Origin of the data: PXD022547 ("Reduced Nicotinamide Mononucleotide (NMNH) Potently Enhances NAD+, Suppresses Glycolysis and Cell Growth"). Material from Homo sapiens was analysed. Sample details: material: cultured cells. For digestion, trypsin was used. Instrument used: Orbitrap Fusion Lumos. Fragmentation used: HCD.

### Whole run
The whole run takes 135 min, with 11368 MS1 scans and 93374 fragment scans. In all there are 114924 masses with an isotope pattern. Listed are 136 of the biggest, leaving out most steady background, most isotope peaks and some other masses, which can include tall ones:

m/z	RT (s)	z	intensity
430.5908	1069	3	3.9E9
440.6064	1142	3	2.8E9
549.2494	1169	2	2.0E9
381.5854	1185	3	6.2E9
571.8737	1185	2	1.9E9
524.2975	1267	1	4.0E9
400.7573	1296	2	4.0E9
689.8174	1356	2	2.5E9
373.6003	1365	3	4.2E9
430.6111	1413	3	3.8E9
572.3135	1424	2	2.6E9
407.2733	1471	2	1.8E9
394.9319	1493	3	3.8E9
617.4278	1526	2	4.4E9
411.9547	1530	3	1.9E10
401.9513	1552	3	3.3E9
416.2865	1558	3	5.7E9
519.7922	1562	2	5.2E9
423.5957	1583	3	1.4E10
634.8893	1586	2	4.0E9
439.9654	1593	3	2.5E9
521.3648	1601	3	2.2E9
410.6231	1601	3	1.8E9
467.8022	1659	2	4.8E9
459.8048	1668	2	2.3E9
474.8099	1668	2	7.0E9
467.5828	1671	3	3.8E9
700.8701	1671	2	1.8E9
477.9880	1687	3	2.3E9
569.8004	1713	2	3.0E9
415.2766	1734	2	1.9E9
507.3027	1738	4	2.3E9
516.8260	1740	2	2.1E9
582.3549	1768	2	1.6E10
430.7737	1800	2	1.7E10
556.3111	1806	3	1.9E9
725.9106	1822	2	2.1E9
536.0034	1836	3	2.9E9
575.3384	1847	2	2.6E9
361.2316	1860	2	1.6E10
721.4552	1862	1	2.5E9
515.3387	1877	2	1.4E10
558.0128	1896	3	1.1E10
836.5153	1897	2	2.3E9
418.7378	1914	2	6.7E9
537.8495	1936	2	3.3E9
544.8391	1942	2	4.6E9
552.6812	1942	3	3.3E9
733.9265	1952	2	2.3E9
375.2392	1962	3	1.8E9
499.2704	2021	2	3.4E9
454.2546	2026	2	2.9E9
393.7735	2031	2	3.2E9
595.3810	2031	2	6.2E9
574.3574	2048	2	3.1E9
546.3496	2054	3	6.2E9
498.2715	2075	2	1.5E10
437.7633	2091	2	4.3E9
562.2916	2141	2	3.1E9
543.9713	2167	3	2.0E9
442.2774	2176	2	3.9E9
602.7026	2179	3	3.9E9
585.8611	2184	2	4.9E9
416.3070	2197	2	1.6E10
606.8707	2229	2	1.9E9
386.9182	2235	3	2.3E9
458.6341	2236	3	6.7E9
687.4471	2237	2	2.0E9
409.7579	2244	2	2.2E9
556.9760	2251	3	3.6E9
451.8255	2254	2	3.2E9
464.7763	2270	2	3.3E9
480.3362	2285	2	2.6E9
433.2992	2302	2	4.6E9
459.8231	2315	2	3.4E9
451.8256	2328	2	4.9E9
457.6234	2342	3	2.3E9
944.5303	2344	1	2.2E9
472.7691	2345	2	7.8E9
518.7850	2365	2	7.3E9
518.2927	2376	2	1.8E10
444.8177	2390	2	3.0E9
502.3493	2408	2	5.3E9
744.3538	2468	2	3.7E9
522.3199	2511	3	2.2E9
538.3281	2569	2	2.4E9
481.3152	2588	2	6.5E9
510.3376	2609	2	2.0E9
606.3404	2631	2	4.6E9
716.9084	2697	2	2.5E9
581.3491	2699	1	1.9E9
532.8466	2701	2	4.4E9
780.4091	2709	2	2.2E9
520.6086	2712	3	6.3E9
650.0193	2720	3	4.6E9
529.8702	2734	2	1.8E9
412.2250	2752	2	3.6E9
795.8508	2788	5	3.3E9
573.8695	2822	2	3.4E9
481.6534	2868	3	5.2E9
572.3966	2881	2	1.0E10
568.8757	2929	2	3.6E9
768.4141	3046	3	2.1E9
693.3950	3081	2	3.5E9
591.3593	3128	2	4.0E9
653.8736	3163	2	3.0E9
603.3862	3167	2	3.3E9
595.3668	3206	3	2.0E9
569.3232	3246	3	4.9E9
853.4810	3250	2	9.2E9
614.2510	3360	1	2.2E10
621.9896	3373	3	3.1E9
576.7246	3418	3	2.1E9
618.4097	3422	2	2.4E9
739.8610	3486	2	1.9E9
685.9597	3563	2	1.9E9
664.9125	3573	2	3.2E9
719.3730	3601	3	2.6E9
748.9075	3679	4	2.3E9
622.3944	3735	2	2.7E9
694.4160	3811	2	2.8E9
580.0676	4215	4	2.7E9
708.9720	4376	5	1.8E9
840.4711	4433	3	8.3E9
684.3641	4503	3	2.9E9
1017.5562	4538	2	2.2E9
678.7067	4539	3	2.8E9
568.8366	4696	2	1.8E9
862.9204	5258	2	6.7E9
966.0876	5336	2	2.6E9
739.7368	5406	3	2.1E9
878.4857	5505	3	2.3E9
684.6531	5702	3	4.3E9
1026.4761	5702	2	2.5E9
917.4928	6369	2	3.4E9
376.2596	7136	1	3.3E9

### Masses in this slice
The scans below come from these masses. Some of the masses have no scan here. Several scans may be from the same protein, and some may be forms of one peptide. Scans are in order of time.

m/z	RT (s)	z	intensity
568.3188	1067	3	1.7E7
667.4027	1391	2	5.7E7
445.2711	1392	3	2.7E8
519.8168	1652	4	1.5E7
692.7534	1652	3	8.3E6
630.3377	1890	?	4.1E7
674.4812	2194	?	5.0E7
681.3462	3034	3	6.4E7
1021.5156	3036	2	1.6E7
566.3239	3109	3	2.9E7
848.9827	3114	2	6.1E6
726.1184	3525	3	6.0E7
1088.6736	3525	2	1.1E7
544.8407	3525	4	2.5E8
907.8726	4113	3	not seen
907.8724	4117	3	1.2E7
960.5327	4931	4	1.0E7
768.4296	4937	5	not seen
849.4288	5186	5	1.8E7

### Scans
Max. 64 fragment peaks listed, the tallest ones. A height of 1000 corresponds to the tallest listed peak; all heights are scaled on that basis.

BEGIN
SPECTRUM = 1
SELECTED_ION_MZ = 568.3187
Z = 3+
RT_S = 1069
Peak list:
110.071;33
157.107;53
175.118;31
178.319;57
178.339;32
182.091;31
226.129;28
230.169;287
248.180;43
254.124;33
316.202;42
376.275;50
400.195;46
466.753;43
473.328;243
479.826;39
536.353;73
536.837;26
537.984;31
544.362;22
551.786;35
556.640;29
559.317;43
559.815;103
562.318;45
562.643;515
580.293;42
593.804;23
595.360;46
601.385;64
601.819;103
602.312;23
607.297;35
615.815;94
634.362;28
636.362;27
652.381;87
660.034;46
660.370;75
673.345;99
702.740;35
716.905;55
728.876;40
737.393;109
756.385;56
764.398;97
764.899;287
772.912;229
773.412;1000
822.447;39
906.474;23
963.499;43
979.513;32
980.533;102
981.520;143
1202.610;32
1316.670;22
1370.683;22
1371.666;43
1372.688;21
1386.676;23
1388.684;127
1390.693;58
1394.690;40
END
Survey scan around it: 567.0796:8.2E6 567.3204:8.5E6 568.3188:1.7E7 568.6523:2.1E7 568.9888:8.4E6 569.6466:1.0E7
Leading candidate: RNENAC(cam)K(tmt)GAPK(tmt) - 0.99
Marked peaks: 230.169 [whole tag], 254.124 [b2-NH3], 376.275 [y1], 400.195 [b3], 473.328 [y2], 479.826 [y5++], 544.362 [y3], 551.786 [b7++], 562.318 [precursor-H2O+++], 562.643 [precursor-NH3+++], 580.293 [b8++], 595.360 [y7++], 601.385 [y4], 607.297 [b9-NH3++], 615.815 [b9++], 652.381 [y8++], 716.905 [y9++]

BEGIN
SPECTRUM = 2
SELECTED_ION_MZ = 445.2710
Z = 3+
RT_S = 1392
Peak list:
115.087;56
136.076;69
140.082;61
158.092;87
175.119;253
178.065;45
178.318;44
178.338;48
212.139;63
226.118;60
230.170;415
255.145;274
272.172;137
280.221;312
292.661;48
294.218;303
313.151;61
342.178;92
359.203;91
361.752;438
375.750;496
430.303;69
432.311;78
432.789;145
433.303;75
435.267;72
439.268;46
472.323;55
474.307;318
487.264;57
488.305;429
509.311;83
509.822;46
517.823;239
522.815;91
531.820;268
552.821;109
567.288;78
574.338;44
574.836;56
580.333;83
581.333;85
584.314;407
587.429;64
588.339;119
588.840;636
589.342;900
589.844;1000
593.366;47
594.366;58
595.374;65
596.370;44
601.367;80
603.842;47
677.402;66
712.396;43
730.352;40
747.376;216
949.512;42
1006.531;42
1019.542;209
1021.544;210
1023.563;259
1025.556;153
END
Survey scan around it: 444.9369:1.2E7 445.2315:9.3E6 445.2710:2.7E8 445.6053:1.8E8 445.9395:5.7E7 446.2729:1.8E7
Leading candidate: (tmt)-K(tmt)YPQSPR - 0.99
Marked peaks: 136.076 [imm(Y)], 158.092 [y1-NH3], 175.119 [y1], 230.170 [whole tag], 255.145 [y2-NH3], 272.172 [y2], 292.661 [y5++], 294.218 [b1++], 313.151 [int(PQS)], 342.178 [y3-NH3], 359.203 [y3], 375.750 [b2++], 439.268 [precursor-H2O+++], 487.264 [y4], 488.305 [b4++], 522.815 [b5-H2O++], 531.820 [b5++], 567.288 [y5-NH3], 584.314 [y5], 587.429 [b1], 730.352 [y6-NH3], 747.376 [y6]

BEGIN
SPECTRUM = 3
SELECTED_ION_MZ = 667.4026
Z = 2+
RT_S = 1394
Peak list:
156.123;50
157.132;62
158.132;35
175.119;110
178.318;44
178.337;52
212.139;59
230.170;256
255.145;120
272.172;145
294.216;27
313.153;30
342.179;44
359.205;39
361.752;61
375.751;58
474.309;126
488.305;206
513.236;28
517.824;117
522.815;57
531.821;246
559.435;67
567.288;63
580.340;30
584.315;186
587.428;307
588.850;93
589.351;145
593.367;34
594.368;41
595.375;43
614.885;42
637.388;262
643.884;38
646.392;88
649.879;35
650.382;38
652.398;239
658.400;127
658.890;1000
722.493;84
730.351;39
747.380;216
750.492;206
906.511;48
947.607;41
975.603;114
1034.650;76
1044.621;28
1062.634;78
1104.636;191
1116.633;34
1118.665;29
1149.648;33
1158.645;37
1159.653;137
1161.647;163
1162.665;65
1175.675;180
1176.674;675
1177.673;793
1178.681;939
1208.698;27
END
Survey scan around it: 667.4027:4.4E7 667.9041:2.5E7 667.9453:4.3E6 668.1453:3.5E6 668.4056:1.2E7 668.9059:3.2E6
The same neutral mass as scan 2, in a different charge state and at about the same time. The peaks in common include scan 2's b1, b4++, b5++, y1, y2, y3, y5 and y6.
Leading candidate: (tmt)-K(tmt)YPQSPR - 0.95
Marked peaks: 175.119 [y1], 230.170 [whole tag], 255.145 [y2-NH3], 272.172 [y2], 313.153 [int(PQS)], 342.179 [y3-NH3], 359.205 [y3], 488.305 [b4++], 522.815 [b5-H2O++], 531.821 [b5++], 559.435 [a1], 567.288 [y5-NH3], 584.315 [y5], 587.428 [b1], 658.400 [precursor-H2O++], 658.890 [precursor-NH3++], 722.493 [a2], 730.351 [y6-NH3], 747.380 [y6], 750.492 [b2], 947.607 [a4], 975.603 [b4], 1044.621 [b5-H2O], 1062.634 [b5]

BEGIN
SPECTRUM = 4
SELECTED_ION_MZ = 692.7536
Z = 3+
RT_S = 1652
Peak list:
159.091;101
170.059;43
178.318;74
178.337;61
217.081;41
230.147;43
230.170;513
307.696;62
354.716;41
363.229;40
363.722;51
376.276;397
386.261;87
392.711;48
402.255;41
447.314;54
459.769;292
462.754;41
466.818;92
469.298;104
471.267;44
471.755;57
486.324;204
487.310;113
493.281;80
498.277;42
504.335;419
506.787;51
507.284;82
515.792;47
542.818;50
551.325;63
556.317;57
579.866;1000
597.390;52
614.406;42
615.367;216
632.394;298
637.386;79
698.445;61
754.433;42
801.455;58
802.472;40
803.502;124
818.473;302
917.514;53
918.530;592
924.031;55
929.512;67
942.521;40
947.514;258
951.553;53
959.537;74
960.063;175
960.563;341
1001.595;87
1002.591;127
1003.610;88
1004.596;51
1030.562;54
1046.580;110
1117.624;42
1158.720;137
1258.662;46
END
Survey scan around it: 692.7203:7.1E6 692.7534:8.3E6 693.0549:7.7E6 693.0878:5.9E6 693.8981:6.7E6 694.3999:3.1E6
Leading candidate: (tmt)-K(tmt)TDDPEQK(tmt)AK(tmt) - 0.98
Marked peaks: 230.170 [whole tag], 376.276 [y1], 402.255 [b3++], 447.314 [y2], 459.769 [b4++], 466.818 [y4++], 579.866 [y6++], 615.367 [int(EQK(tmt))], 803.502 [b3], 918.530 [b4], 1158.720 [y6]

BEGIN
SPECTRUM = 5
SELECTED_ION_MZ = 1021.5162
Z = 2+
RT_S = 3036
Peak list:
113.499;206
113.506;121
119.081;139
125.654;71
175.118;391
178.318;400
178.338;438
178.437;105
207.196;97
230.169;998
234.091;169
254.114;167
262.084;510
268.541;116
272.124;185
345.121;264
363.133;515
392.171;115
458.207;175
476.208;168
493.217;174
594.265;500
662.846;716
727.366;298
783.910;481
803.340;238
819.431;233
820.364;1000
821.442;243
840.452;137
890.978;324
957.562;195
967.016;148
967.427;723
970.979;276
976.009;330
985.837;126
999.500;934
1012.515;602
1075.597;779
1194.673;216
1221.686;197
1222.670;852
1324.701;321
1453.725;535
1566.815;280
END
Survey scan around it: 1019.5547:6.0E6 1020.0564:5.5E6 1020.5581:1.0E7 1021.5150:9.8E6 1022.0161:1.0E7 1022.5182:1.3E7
Leading candidate: TC(cam)TLLEK(tmt)FPETTGC(cam)R - 0.99
Marked peaks: 175.118 [y1], 230.169 [whole tag], 234.091 [a2], 262.084 [b2], 345.121 [b3-H2O], 363.133 [b3], 392.171 [y3], 458.207 [b4-H2O], 493.217 [y4], 594.265 [y5], 662.846 [y9++], 727.366 [y10++], 783.910 [y11++], 803.340 [y7-NH3], 820.364 [y7], 840.452 [y12++], 890.978 [y13++], 967.427 [y8], 970.979 [y14++], 1012.515 [precursor-H2O++], 1075.597 [b7], 1194.673 [a8], 1222.670 [b8], 1324.701 [y9], 1453.725 [y10], 1566.815 [y11]

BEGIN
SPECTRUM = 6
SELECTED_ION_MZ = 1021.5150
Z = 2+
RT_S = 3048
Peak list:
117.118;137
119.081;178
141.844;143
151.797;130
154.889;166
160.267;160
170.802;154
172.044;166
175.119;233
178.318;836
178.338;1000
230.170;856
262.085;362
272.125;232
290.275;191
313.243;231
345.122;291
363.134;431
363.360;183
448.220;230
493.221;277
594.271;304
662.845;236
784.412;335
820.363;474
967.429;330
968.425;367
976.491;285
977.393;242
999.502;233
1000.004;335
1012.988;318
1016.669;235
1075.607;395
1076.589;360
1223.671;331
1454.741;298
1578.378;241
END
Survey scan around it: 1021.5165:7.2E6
The same precursor as scan 5 and at about the same time. The peaks in common include that scan's b3, b7, y1, y4, y5, y7, y8 and y9++.
Leading candidate: TC(cam)TLLEK(tmt)FPETTGC(cam)R - 0.99
Marked peaks: 175.119 [y1], 230.170 [whole tag], 262.085 [b2], 345.122 [b3-H2O], 363.134 [b3], 493.221 [y4], 594.271 [y5], 662.845 [y9++], 820.363 [y7], 967.429 [y8], 968.425 [y8 isotope], 1075.607 [b7]

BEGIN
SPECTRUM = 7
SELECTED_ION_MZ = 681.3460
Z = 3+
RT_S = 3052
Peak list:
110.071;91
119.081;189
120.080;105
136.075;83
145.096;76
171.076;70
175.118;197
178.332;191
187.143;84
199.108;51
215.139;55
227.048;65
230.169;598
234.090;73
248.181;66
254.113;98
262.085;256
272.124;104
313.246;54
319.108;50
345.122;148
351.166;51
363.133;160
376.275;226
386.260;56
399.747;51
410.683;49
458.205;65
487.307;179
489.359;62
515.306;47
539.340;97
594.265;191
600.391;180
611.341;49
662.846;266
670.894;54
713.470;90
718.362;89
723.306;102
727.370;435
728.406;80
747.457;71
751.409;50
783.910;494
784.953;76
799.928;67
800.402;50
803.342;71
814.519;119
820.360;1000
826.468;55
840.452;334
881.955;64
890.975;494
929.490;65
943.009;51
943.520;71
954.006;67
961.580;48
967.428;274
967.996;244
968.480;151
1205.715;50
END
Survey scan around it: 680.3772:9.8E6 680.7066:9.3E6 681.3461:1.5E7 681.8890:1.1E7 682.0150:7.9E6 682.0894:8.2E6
The same neutral mass as scan 6, in a different charge state and at about the same time. The peaks in common include scan 6's b2, b3, y1, y5, y7, y8 and y9++.
Leading candidate: TC(cam)TLLEK(tmt)FPETTGC(cam)R - 0.99
Marked peaks: 120.080 [imm(F)], 175.118 [y1], 187.143 [int(TL-CO)], 215.139 [int(TL)], 230.169 [whole tag], 234.090 [a2], 262.085 [b2], 319.108 [int(TGC(cam))], 345.122 [b3-H2O], 363.133 [b3], 410.683 [y7++], 458.205 [b4-H2O], 487.307 [int(EK(tmt))], 594.265 [y5], 600.391 [int(LEK(tmt))], 662.846 [y9++], 713.470 [int(LLEK(tmt))], 718.362 [y10-H2O++], 723.306 [y6], 727.370 [y10++], 747.457 [int(LEK(tmt)F)], 783.910 [y11++], 820.360 [y7], 840.452 [y12++], 890.975 [y13++], 967.428 [y8]

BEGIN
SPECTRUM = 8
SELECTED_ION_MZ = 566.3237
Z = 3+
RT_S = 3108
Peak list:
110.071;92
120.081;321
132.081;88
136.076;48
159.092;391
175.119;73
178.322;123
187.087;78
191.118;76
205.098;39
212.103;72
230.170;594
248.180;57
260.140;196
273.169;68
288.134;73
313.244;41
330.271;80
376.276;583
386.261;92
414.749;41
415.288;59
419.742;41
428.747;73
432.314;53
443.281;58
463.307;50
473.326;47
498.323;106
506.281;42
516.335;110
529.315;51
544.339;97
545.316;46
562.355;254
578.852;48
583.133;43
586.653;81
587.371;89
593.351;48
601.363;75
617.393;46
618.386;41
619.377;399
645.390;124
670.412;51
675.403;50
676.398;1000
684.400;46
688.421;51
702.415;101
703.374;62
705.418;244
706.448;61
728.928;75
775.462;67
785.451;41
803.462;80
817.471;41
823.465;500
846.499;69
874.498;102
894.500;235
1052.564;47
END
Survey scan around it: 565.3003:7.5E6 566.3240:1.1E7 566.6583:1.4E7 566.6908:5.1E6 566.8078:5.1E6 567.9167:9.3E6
Leading candidate: TWK(tmt)GTAFGGWK(tmt) - 0.99
Marked peaks: 120.081 [imm(F)], 159.092 [imm(W)], 205.098 [int(FG)], 230.170 [whole tag], 260.140 [a2], 273.169 [y2-NH3++], 288.134 [b2], 376.276 [y1], 415.288 [int(K(tmt)G)], 428.747 [b6-H2O++], 498.323 [int(K(tmt)GT-H2O)], 516.335 [int(K(tmt)GT)], 562.355 [y2], 587.371 [int(K(tmt)GTA)], 601.363 [y3-H2O], 617.393 [a3], 619.377 [y3], 645.390 [b3], 676.398 [y4], 684.400 [b4-H2O], 702.415 [b4], 705.418 [y9++], 775.462 [a5], 785.451 [b5-H2O], 803.462 [b5], 823.465 [y5], 846.499 [a6], 874.498 [b6], 894.500 [y6], 1052.564 [y8]

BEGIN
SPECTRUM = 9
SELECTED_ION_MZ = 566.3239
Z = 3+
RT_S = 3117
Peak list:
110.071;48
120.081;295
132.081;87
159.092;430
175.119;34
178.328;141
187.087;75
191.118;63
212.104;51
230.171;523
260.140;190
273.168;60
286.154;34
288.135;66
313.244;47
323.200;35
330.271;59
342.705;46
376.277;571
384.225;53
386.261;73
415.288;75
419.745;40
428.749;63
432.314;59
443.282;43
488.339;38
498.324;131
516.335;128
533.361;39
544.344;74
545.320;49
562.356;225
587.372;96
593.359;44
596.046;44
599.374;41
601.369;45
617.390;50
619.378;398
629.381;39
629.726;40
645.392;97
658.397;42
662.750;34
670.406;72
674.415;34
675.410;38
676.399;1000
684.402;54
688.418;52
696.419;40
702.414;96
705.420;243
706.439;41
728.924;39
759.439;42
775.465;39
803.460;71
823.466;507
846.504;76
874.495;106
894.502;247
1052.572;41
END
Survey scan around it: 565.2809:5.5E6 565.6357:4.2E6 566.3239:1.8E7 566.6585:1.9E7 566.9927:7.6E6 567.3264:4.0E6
Same precursor as scan 8 and at about the same time. The peaks in common include that scan's y1, y2, y3, y4, y5, y6, y8 and y9++.
Leading candidate: TWK(tmt)GTAFGGWK(tmt) - 0.99
Marked peaks: 120.081 [imm(F)], 159.092 [imm(W)], 230.171 [whole tag], 260.140 [a2], 273.168 [y2-NH3++], 288.135 [b2], 323.200 [b3++], 342.705 [b4-H2O++], 376.277 [y1], 415.288 [int(K(tmt)G)], 428.749 [b6-H2O++], 498.324 [int(K(tmt)GT-H2O)], 516.335 [int(K(tmt)GT)], 544.344 [y2-H2O], 562.356 [y2], 587.372 [int(K(tmt)GTA)], 601.369 [y3-H2O], 619.378 [y3], 645.392 [b3], 674.415 [a4], 676.399 [y4], 684.402 [b4-H2O], 696.419 [y9-H2O++], 702.414 [b4], 705.420 [y9++], 775.465 [a5], 803.460 [b5], 823.466 [y5], 846.504 [a6], 874.495 [b6], 894.502 [y6], 1052.572 [y8]

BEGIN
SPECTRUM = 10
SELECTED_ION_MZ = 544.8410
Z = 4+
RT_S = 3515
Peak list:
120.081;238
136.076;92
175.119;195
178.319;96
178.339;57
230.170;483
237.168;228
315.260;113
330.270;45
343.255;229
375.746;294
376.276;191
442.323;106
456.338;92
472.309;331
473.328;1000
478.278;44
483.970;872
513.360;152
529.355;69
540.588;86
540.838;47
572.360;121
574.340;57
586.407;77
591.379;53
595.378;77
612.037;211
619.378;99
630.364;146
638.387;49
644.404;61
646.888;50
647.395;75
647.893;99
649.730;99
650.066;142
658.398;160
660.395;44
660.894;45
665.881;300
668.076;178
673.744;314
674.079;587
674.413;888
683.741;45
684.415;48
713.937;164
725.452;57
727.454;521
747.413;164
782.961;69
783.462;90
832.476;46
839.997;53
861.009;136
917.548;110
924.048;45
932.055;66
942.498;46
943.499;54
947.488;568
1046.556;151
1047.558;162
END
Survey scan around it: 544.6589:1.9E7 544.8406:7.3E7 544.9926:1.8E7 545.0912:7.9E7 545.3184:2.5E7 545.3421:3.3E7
Leading candidate: (tmt)-IIGVDINK(tmt)DK(tmt)FAR - 0.99
Marked peaks: 120.081 [imm(F)], 175.119 [y1], 230.170 [whole tag], 315.260 [a1], 343.255 [b1], 375.746 [y4++], 456.338 [b2], 483.970 [y8+++], 513.360 [b3], 540.588 [precursor-NH3++++], 540.838 [precursor-NH3++++ isotope], 574.340 [y11+++], 595.378 [b10+++], 612.037 [y12+++], 644.404 [b11+++], 660.395 [y7-NH3++], 660.894 [y7-NH3++ isotope], 668.076 [b12+++], 713.937 [b9++], 725.452 [y8++], 727.454 [b5], 782.961 [y9++], 783.462 [y9++ isotope], 861.009 [y11++], 917.548 [y12++]
Further peaks fit a co-eluting peptide: (tmt)-LVSESSDVLPK(tmt), 3+, precursor 544.66. Ions: 376.276 [y1], 442.323 [b2], 473.328 [y2], 529.355 [b3], 658.398 [b4], 947.488 [b7], 1046.556 [b8]

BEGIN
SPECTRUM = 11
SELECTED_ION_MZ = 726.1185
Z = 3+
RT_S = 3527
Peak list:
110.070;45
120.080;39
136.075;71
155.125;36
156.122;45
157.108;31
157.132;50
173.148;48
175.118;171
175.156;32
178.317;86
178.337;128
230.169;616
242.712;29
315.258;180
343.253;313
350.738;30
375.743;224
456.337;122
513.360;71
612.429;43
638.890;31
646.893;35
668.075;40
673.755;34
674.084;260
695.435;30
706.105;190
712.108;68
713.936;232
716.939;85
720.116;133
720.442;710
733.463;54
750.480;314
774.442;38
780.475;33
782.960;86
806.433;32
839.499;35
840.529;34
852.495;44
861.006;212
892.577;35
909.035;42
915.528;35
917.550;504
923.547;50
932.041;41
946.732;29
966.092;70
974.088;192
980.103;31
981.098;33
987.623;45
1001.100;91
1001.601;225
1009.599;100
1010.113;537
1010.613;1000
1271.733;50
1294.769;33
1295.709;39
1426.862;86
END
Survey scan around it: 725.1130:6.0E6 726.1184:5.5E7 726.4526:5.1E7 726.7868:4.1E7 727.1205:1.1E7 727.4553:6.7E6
The same neutral mass as scan 10, at another charge and at about the same time. The peaks in common include scan 10's b2, b3, b9++, y1, y4++, y9++, y11++ and y12++.
Leading candidate: (tmt)-IIGVDINK(tmt)DK(tmt)FAR - 0.99
Marked peaks: 120.080 [imm(F)], 157.108 [y1-H2O], 175.118 [y1], 230.169 [whole tag], 315.258 [a1], 343.253 [b1], 375.743 [y4++], 456.337 [b2], 513.360 [b3], 612.429 [b4], 713.936 [b9++], 716.939 [y8-NH3++], 720.116 [precursor-H2O+++], 720.442 [precursor-NH3+++], 733.463 [y4-NH3], 750.480 [y4], 774.442 [y9-NH3++], 782.960 [y9++], 840.529 [b6], 852.495 [y11-NH3++], 861.006 [y11++], 909.035 [y12-NH3++], 917.550 [y12++], 966.092 [b11++], 1001.601 [b12++], 1426.862 [b9]

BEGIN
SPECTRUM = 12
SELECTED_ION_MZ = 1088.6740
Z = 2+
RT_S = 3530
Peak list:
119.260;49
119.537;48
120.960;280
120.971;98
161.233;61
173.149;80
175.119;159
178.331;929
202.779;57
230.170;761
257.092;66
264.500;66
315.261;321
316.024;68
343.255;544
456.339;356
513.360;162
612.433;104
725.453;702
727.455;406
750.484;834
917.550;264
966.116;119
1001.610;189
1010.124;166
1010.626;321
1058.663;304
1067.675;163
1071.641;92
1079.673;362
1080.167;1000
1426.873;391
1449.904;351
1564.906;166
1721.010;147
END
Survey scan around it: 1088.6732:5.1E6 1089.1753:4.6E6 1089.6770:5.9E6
Same neutral mass as scan 11, in a different charge state and at about the same time. Shared peaks include that scan's b2, b3, b4, b9, b12++, y1, y4 and y12++.
Leading candidate: (tmt)-IIGVDINK(tmt)DK(tmt)FAR - 0.99
Marked peaks: 175.119 [y1], 230.170 [whole tag], 315.261 [a1], 343.255 [b1], 456.339 [b2], 513.360 [b3], 612.433 [b4], 725.453 [y8++], 727.455 [b5], 750.484 [y4], 917.550 [y12++], 966.116 [b11++], 1001.610 [b12++], 1079.673 [precursor-H2O++], 1080.167 [precursor-NH3++], 1426.873 [b9], 1449.904 [y8], 1564.906 [y9], 1721.010 [y11]

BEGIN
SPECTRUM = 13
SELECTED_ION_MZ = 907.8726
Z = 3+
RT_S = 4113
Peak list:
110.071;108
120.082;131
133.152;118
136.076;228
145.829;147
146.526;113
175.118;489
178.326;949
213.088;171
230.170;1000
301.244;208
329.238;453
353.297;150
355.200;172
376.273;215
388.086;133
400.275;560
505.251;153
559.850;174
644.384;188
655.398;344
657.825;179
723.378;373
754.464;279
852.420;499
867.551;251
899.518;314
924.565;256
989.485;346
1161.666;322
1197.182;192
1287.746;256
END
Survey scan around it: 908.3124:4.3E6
Leading candidate: (tmt)-VAPSAVLGPNVSIGK(tmt)GVTVGEGVR - 0.90
Marked peaks: 175.118 [y1], 230.170 [whole tag], 301.244 [a1], 329.238 [b1], 400.275 [b2], 644.384 [y11++], 655.398 [b5], 754.464 [b6], 867.551 [b7], 899.518 [y16++], 924.565 [b8], 1161.666 [y22++], 1197.182 [y23++], 1287.746 [y11]

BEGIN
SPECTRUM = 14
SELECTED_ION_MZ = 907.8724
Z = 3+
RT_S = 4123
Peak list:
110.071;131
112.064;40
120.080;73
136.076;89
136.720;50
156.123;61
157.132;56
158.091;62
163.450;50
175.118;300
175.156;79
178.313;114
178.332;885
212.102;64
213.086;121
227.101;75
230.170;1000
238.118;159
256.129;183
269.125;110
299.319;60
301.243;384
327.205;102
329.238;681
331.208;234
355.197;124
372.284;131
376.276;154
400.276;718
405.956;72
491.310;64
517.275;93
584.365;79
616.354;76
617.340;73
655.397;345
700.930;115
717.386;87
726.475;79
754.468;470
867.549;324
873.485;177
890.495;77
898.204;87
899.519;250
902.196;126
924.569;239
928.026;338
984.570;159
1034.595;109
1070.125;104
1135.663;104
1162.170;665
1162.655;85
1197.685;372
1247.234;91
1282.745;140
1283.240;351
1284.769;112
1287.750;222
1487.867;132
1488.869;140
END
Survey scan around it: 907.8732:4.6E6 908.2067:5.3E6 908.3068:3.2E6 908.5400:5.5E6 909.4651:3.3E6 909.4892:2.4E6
Same precursor as scan 13 and at about the same time. Recurring here: that scan's b2, b5, b6, b7, b8, y1, y11 and y16++.
Leading candidate: (tmt)-VAPSAVLGPNVSIGK(tmt)GVTVGEGVR - 0.99
Marked peaks: 158.091 [y1-NH3], 175.118 [y1], 212.102 [int(PN)], 230.170 [whole tag], 238.118 [int(APS-H2O)], 256.129 [int(APS)], 269.125 [int(GPN)], 301.243 [a1], 329.238 [b1], 331.208 [y3], 355.197 [int(PSAV)], 372.284 [a2], 400.276 [b2], 517.275 [y5], 584.365 [b4], 655.397 [b5], 700.930 [y12++], 717.386 [y7], 726.475 [a6], 754.468 [b6], 867.549 [b7], 873.485 [y9], 899.519 [y16++], 902.196 [precursor-NH3+++], 924.569 [b8], 928.026 [y17++], 984.570 [y18++], 1135.663 [b10], 1287.750 [y11], 1487.867 [y13], 1488.869 [y13 isotope]

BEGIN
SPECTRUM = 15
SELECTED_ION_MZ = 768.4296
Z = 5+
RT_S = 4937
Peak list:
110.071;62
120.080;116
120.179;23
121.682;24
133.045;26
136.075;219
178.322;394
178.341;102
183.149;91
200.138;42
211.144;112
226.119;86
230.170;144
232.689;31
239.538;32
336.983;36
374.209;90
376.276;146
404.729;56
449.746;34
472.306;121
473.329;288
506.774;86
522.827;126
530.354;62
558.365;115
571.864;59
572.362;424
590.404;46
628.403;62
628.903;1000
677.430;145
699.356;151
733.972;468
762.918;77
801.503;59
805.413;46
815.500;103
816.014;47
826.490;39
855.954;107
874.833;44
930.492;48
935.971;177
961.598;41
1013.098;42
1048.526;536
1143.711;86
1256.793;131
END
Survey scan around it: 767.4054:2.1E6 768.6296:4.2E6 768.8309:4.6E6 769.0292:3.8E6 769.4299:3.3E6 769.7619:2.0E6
Leading candidate: (tmt)-LK(tmt)AGDTVIPLYIPQC(cam)GEC(cam)K(tmt)FC(cam)LNPK(tmt) - 0.99
Marked peaks: 120.080 [imm(F)], 133.045 [imm(C(cam))], 136.075 [imm(Y)], 183.149 [int(IP-CO)], 211.144 [int(IP)], 226.119 [int(PQ)], 230.170 [whole tag], 374.209 [int(PLY)], 376.276 [y1], 472.306 [b5++], 473.329 [y2], 522.827 [b6++], 572.362 [b7++], 628.903 [b8++], 677.430 [b9++], 699.356 [y13+++], 733.972 [b10++], 762.918 [y8++], 815.500 [b11++], 855.954 [y10++], 935.971 [y11++], 1048.526 [y13++], 1143.711 [b7], 1256.793 [b8]

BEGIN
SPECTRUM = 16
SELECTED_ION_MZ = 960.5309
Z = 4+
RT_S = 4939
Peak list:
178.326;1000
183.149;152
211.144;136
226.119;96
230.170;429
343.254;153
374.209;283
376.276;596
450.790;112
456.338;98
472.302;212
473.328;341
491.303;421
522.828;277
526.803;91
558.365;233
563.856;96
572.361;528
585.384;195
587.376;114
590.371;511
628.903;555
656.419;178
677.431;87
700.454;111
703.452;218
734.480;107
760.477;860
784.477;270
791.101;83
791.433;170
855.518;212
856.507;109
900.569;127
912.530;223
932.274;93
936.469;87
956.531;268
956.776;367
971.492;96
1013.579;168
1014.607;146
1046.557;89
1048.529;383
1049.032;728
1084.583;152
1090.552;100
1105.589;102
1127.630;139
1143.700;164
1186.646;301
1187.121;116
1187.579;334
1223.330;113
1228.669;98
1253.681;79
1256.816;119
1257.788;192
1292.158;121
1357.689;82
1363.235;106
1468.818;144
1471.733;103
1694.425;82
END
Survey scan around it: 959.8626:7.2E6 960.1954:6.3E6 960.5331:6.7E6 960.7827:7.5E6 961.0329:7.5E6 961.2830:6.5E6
Relative to scan 15, this peptide measures about 0.98 Da heavier. The peaks in common include that scan's b6++, b7, b7++, b8, b8++, b9++, y1 and y2. Shifted by that mass, divided by the ion's charge: scan 15's y13++ to 1049.032.
Leading candidate: (tmt)-LK(tmt)AGDTVIPLYIPQ(deam)C(cam)GEC(cam)K(tmt)FC(cam)LNPK(tmt) - 0.75; (tmt)-LK(tmt)AGDTVIPLYIPQC(cam)GEC(cam)K(tmt)FC(cam)LN(deam)PK(tmt) - 0.05; (tmt)-LK(tmt)AGDTVIPLYIPQC(cam)GEC(cam)K(tmt)FC(cam)LNPK(tmt) isolated at M+1 - 0.05
Marked peaks (top candidate): 230.170 [whole tag], 343.254 [b1], 374.209 [int(PLY)], 376.276 [y1], 472.302 [b5++], 473.328 [y2], 522.828 [b6++], 563.856 [b7-NH3++], 572.361 [b7++], 587.376 [y3], 628.903 [b8++], 677.431 [b9++], 700.454 [y4], 1049.032 [y13++], 1143.700 [b7], 1256.816 [b8], 1292.158 [y17++]

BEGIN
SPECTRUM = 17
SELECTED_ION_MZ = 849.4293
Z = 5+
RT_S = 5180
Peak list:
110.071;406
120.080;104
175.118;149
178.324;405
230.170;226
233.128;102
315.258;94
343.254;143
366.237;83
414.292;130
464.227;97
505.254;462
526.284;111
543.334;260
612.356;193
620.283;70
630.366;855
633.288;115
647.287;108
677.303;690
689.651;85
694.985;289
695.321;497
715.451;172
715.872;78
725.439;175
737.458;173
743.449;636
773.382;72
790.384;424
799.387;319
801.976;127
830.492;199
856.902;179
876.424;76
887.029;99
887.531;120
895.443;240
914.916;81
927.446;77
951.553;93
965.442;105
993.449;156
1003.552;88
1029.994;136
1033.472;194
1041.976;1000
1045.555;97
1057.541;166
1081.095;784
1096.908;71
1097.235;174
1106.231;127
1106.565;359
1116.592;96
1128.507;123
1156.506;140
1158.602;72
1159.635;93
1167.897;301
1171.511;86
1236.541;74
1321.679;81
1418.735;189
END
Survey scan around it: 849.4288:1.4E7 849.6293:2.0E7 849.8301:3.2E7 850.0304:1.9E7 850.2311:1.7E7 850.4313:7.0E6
Leading candidate: (tmt)-IAESIPYLK(tmt)EGIESGDPGTDDGRFYFHLGDAMQR - 0.99
Marked peaks: 110.071 [imm(H)], 120.080 [imm(F)], 175.118 [y1], 230.170 [whole tag], 315.258 [a1], 343.254 [b1], 414.292 [b2], 464.227 [y8++], 505.254 [y4], 543.334 [b3], 612.356 [b4-H2O], 620.283 [y5], 630.366 [b4], 677.303 [y6], 694.985 [y18+++], 695.321 [y18+++ isotope], 715.451 [a5], 725.439 [b5-H2O], 737.458 [b9++], 743.449 [b5], 790.384 [y7], 799.387 [y13++], 801.976 [b10++], 830.492 [b11++], 856.902 [y14++], 887.029 [b12++], 887.531 [b12++ isotope], 927.446 [y8], 951.553 [b13++], 993.449 [y17++], 1033.472 [y18-NH3++], 1041.976 [y18++], 1081.095 [b16++], 1106.231 [b26+++], 1106.565 [b26+++ isotope], 1171.511 [y21++]

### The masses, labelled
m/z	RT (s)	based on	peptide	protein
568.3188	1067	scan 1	RNENAC(cam)K(tmt)GAPK(tmt)	ASPH
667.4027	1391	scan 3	(tmt)-K(tmt)YPQSPR	ASPH
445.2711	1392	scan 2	(tmt)-K(tmt)YPQSPR	ASPH
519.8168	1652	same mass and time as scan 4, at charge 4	(tmt)-K(tmt)TDDPEQK(tmt)AK(tmt)	ASPH
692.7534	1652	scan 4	(tmt)-K(tmt)TDDPEQK(tmt)AK(tmt)	ASPH
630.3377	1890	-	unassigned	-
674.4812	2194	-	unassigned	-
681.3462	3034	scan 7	TC(cam)TLLEK(tmt)FPETTGC(cam)R	ASPH
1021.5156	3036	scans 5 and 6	TC(cam)TLLEK(tmt)FPETTGC(cam)R	ASPH
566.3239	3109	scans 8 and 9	TWK(tmt)GTAFGGWK(tmt)	ADH5
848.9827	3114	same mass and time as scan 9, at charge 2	TWK(tmt)GTAFGGWK(tmt)	ADH5
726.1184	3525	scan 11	(tmt)-IIGVDINK(tmt)DK(tmt)FAR	ADH5
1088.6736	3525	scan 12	(tmt)-IIGVDINK(tmt)DK(tmt)FAR	ADH5
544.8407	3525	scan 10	(tmt)-IIGVDINK(tmt)DK(tmt)FAR	ADH5
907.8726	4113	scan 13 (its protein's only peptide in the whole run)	(tmt)-VAPSAVLGPNVSIGK(tmt)GVTVGEGVR	GMPPA (rests on one peptide)
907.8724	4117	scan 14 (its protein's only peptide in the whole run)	(tmt)-VAPSAVLGPNVSIGK(tmt)GVTVGEGVR	GMPPA (rests on one peptide)
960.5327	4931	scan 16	(tmt)-LK(tmt)AGDTVIPLYIPQ(deam)C(cam)GEC(cam)K(tmt)FC(cam)LNPK(tmt) (uncertain)	ADH5
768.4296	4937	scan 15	(tmt)-LK(tmt)AGDTVIPLYIPQC(cam)GEC(cam)K(tmt)FC(cam)LNPK(tmt)	ADH5
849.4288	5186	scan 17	(tmt)-IAESIPYLK(tmt)EGIESGDPGTDDGRFYFHLGDAMQR	ASPH

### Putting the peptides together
- Scans 1, 2, 3, 4, 5, 6, 7 and 17: 5 peptides of Aspartyl/asparaginyl beta-hydroxylase (ASPH, Q12797). These scans cover residues 316-325, 370-376, 504-537 and 636-661 of its 758 residues.
- Scans 8, 9, 10, 11, 12, 15 and 16: 3 peptides of Alcohol dehydrogenase class-3 (ADH5, P11766). These scans cover residues 83-107, 219-231 and 313-323 of its 374 residues.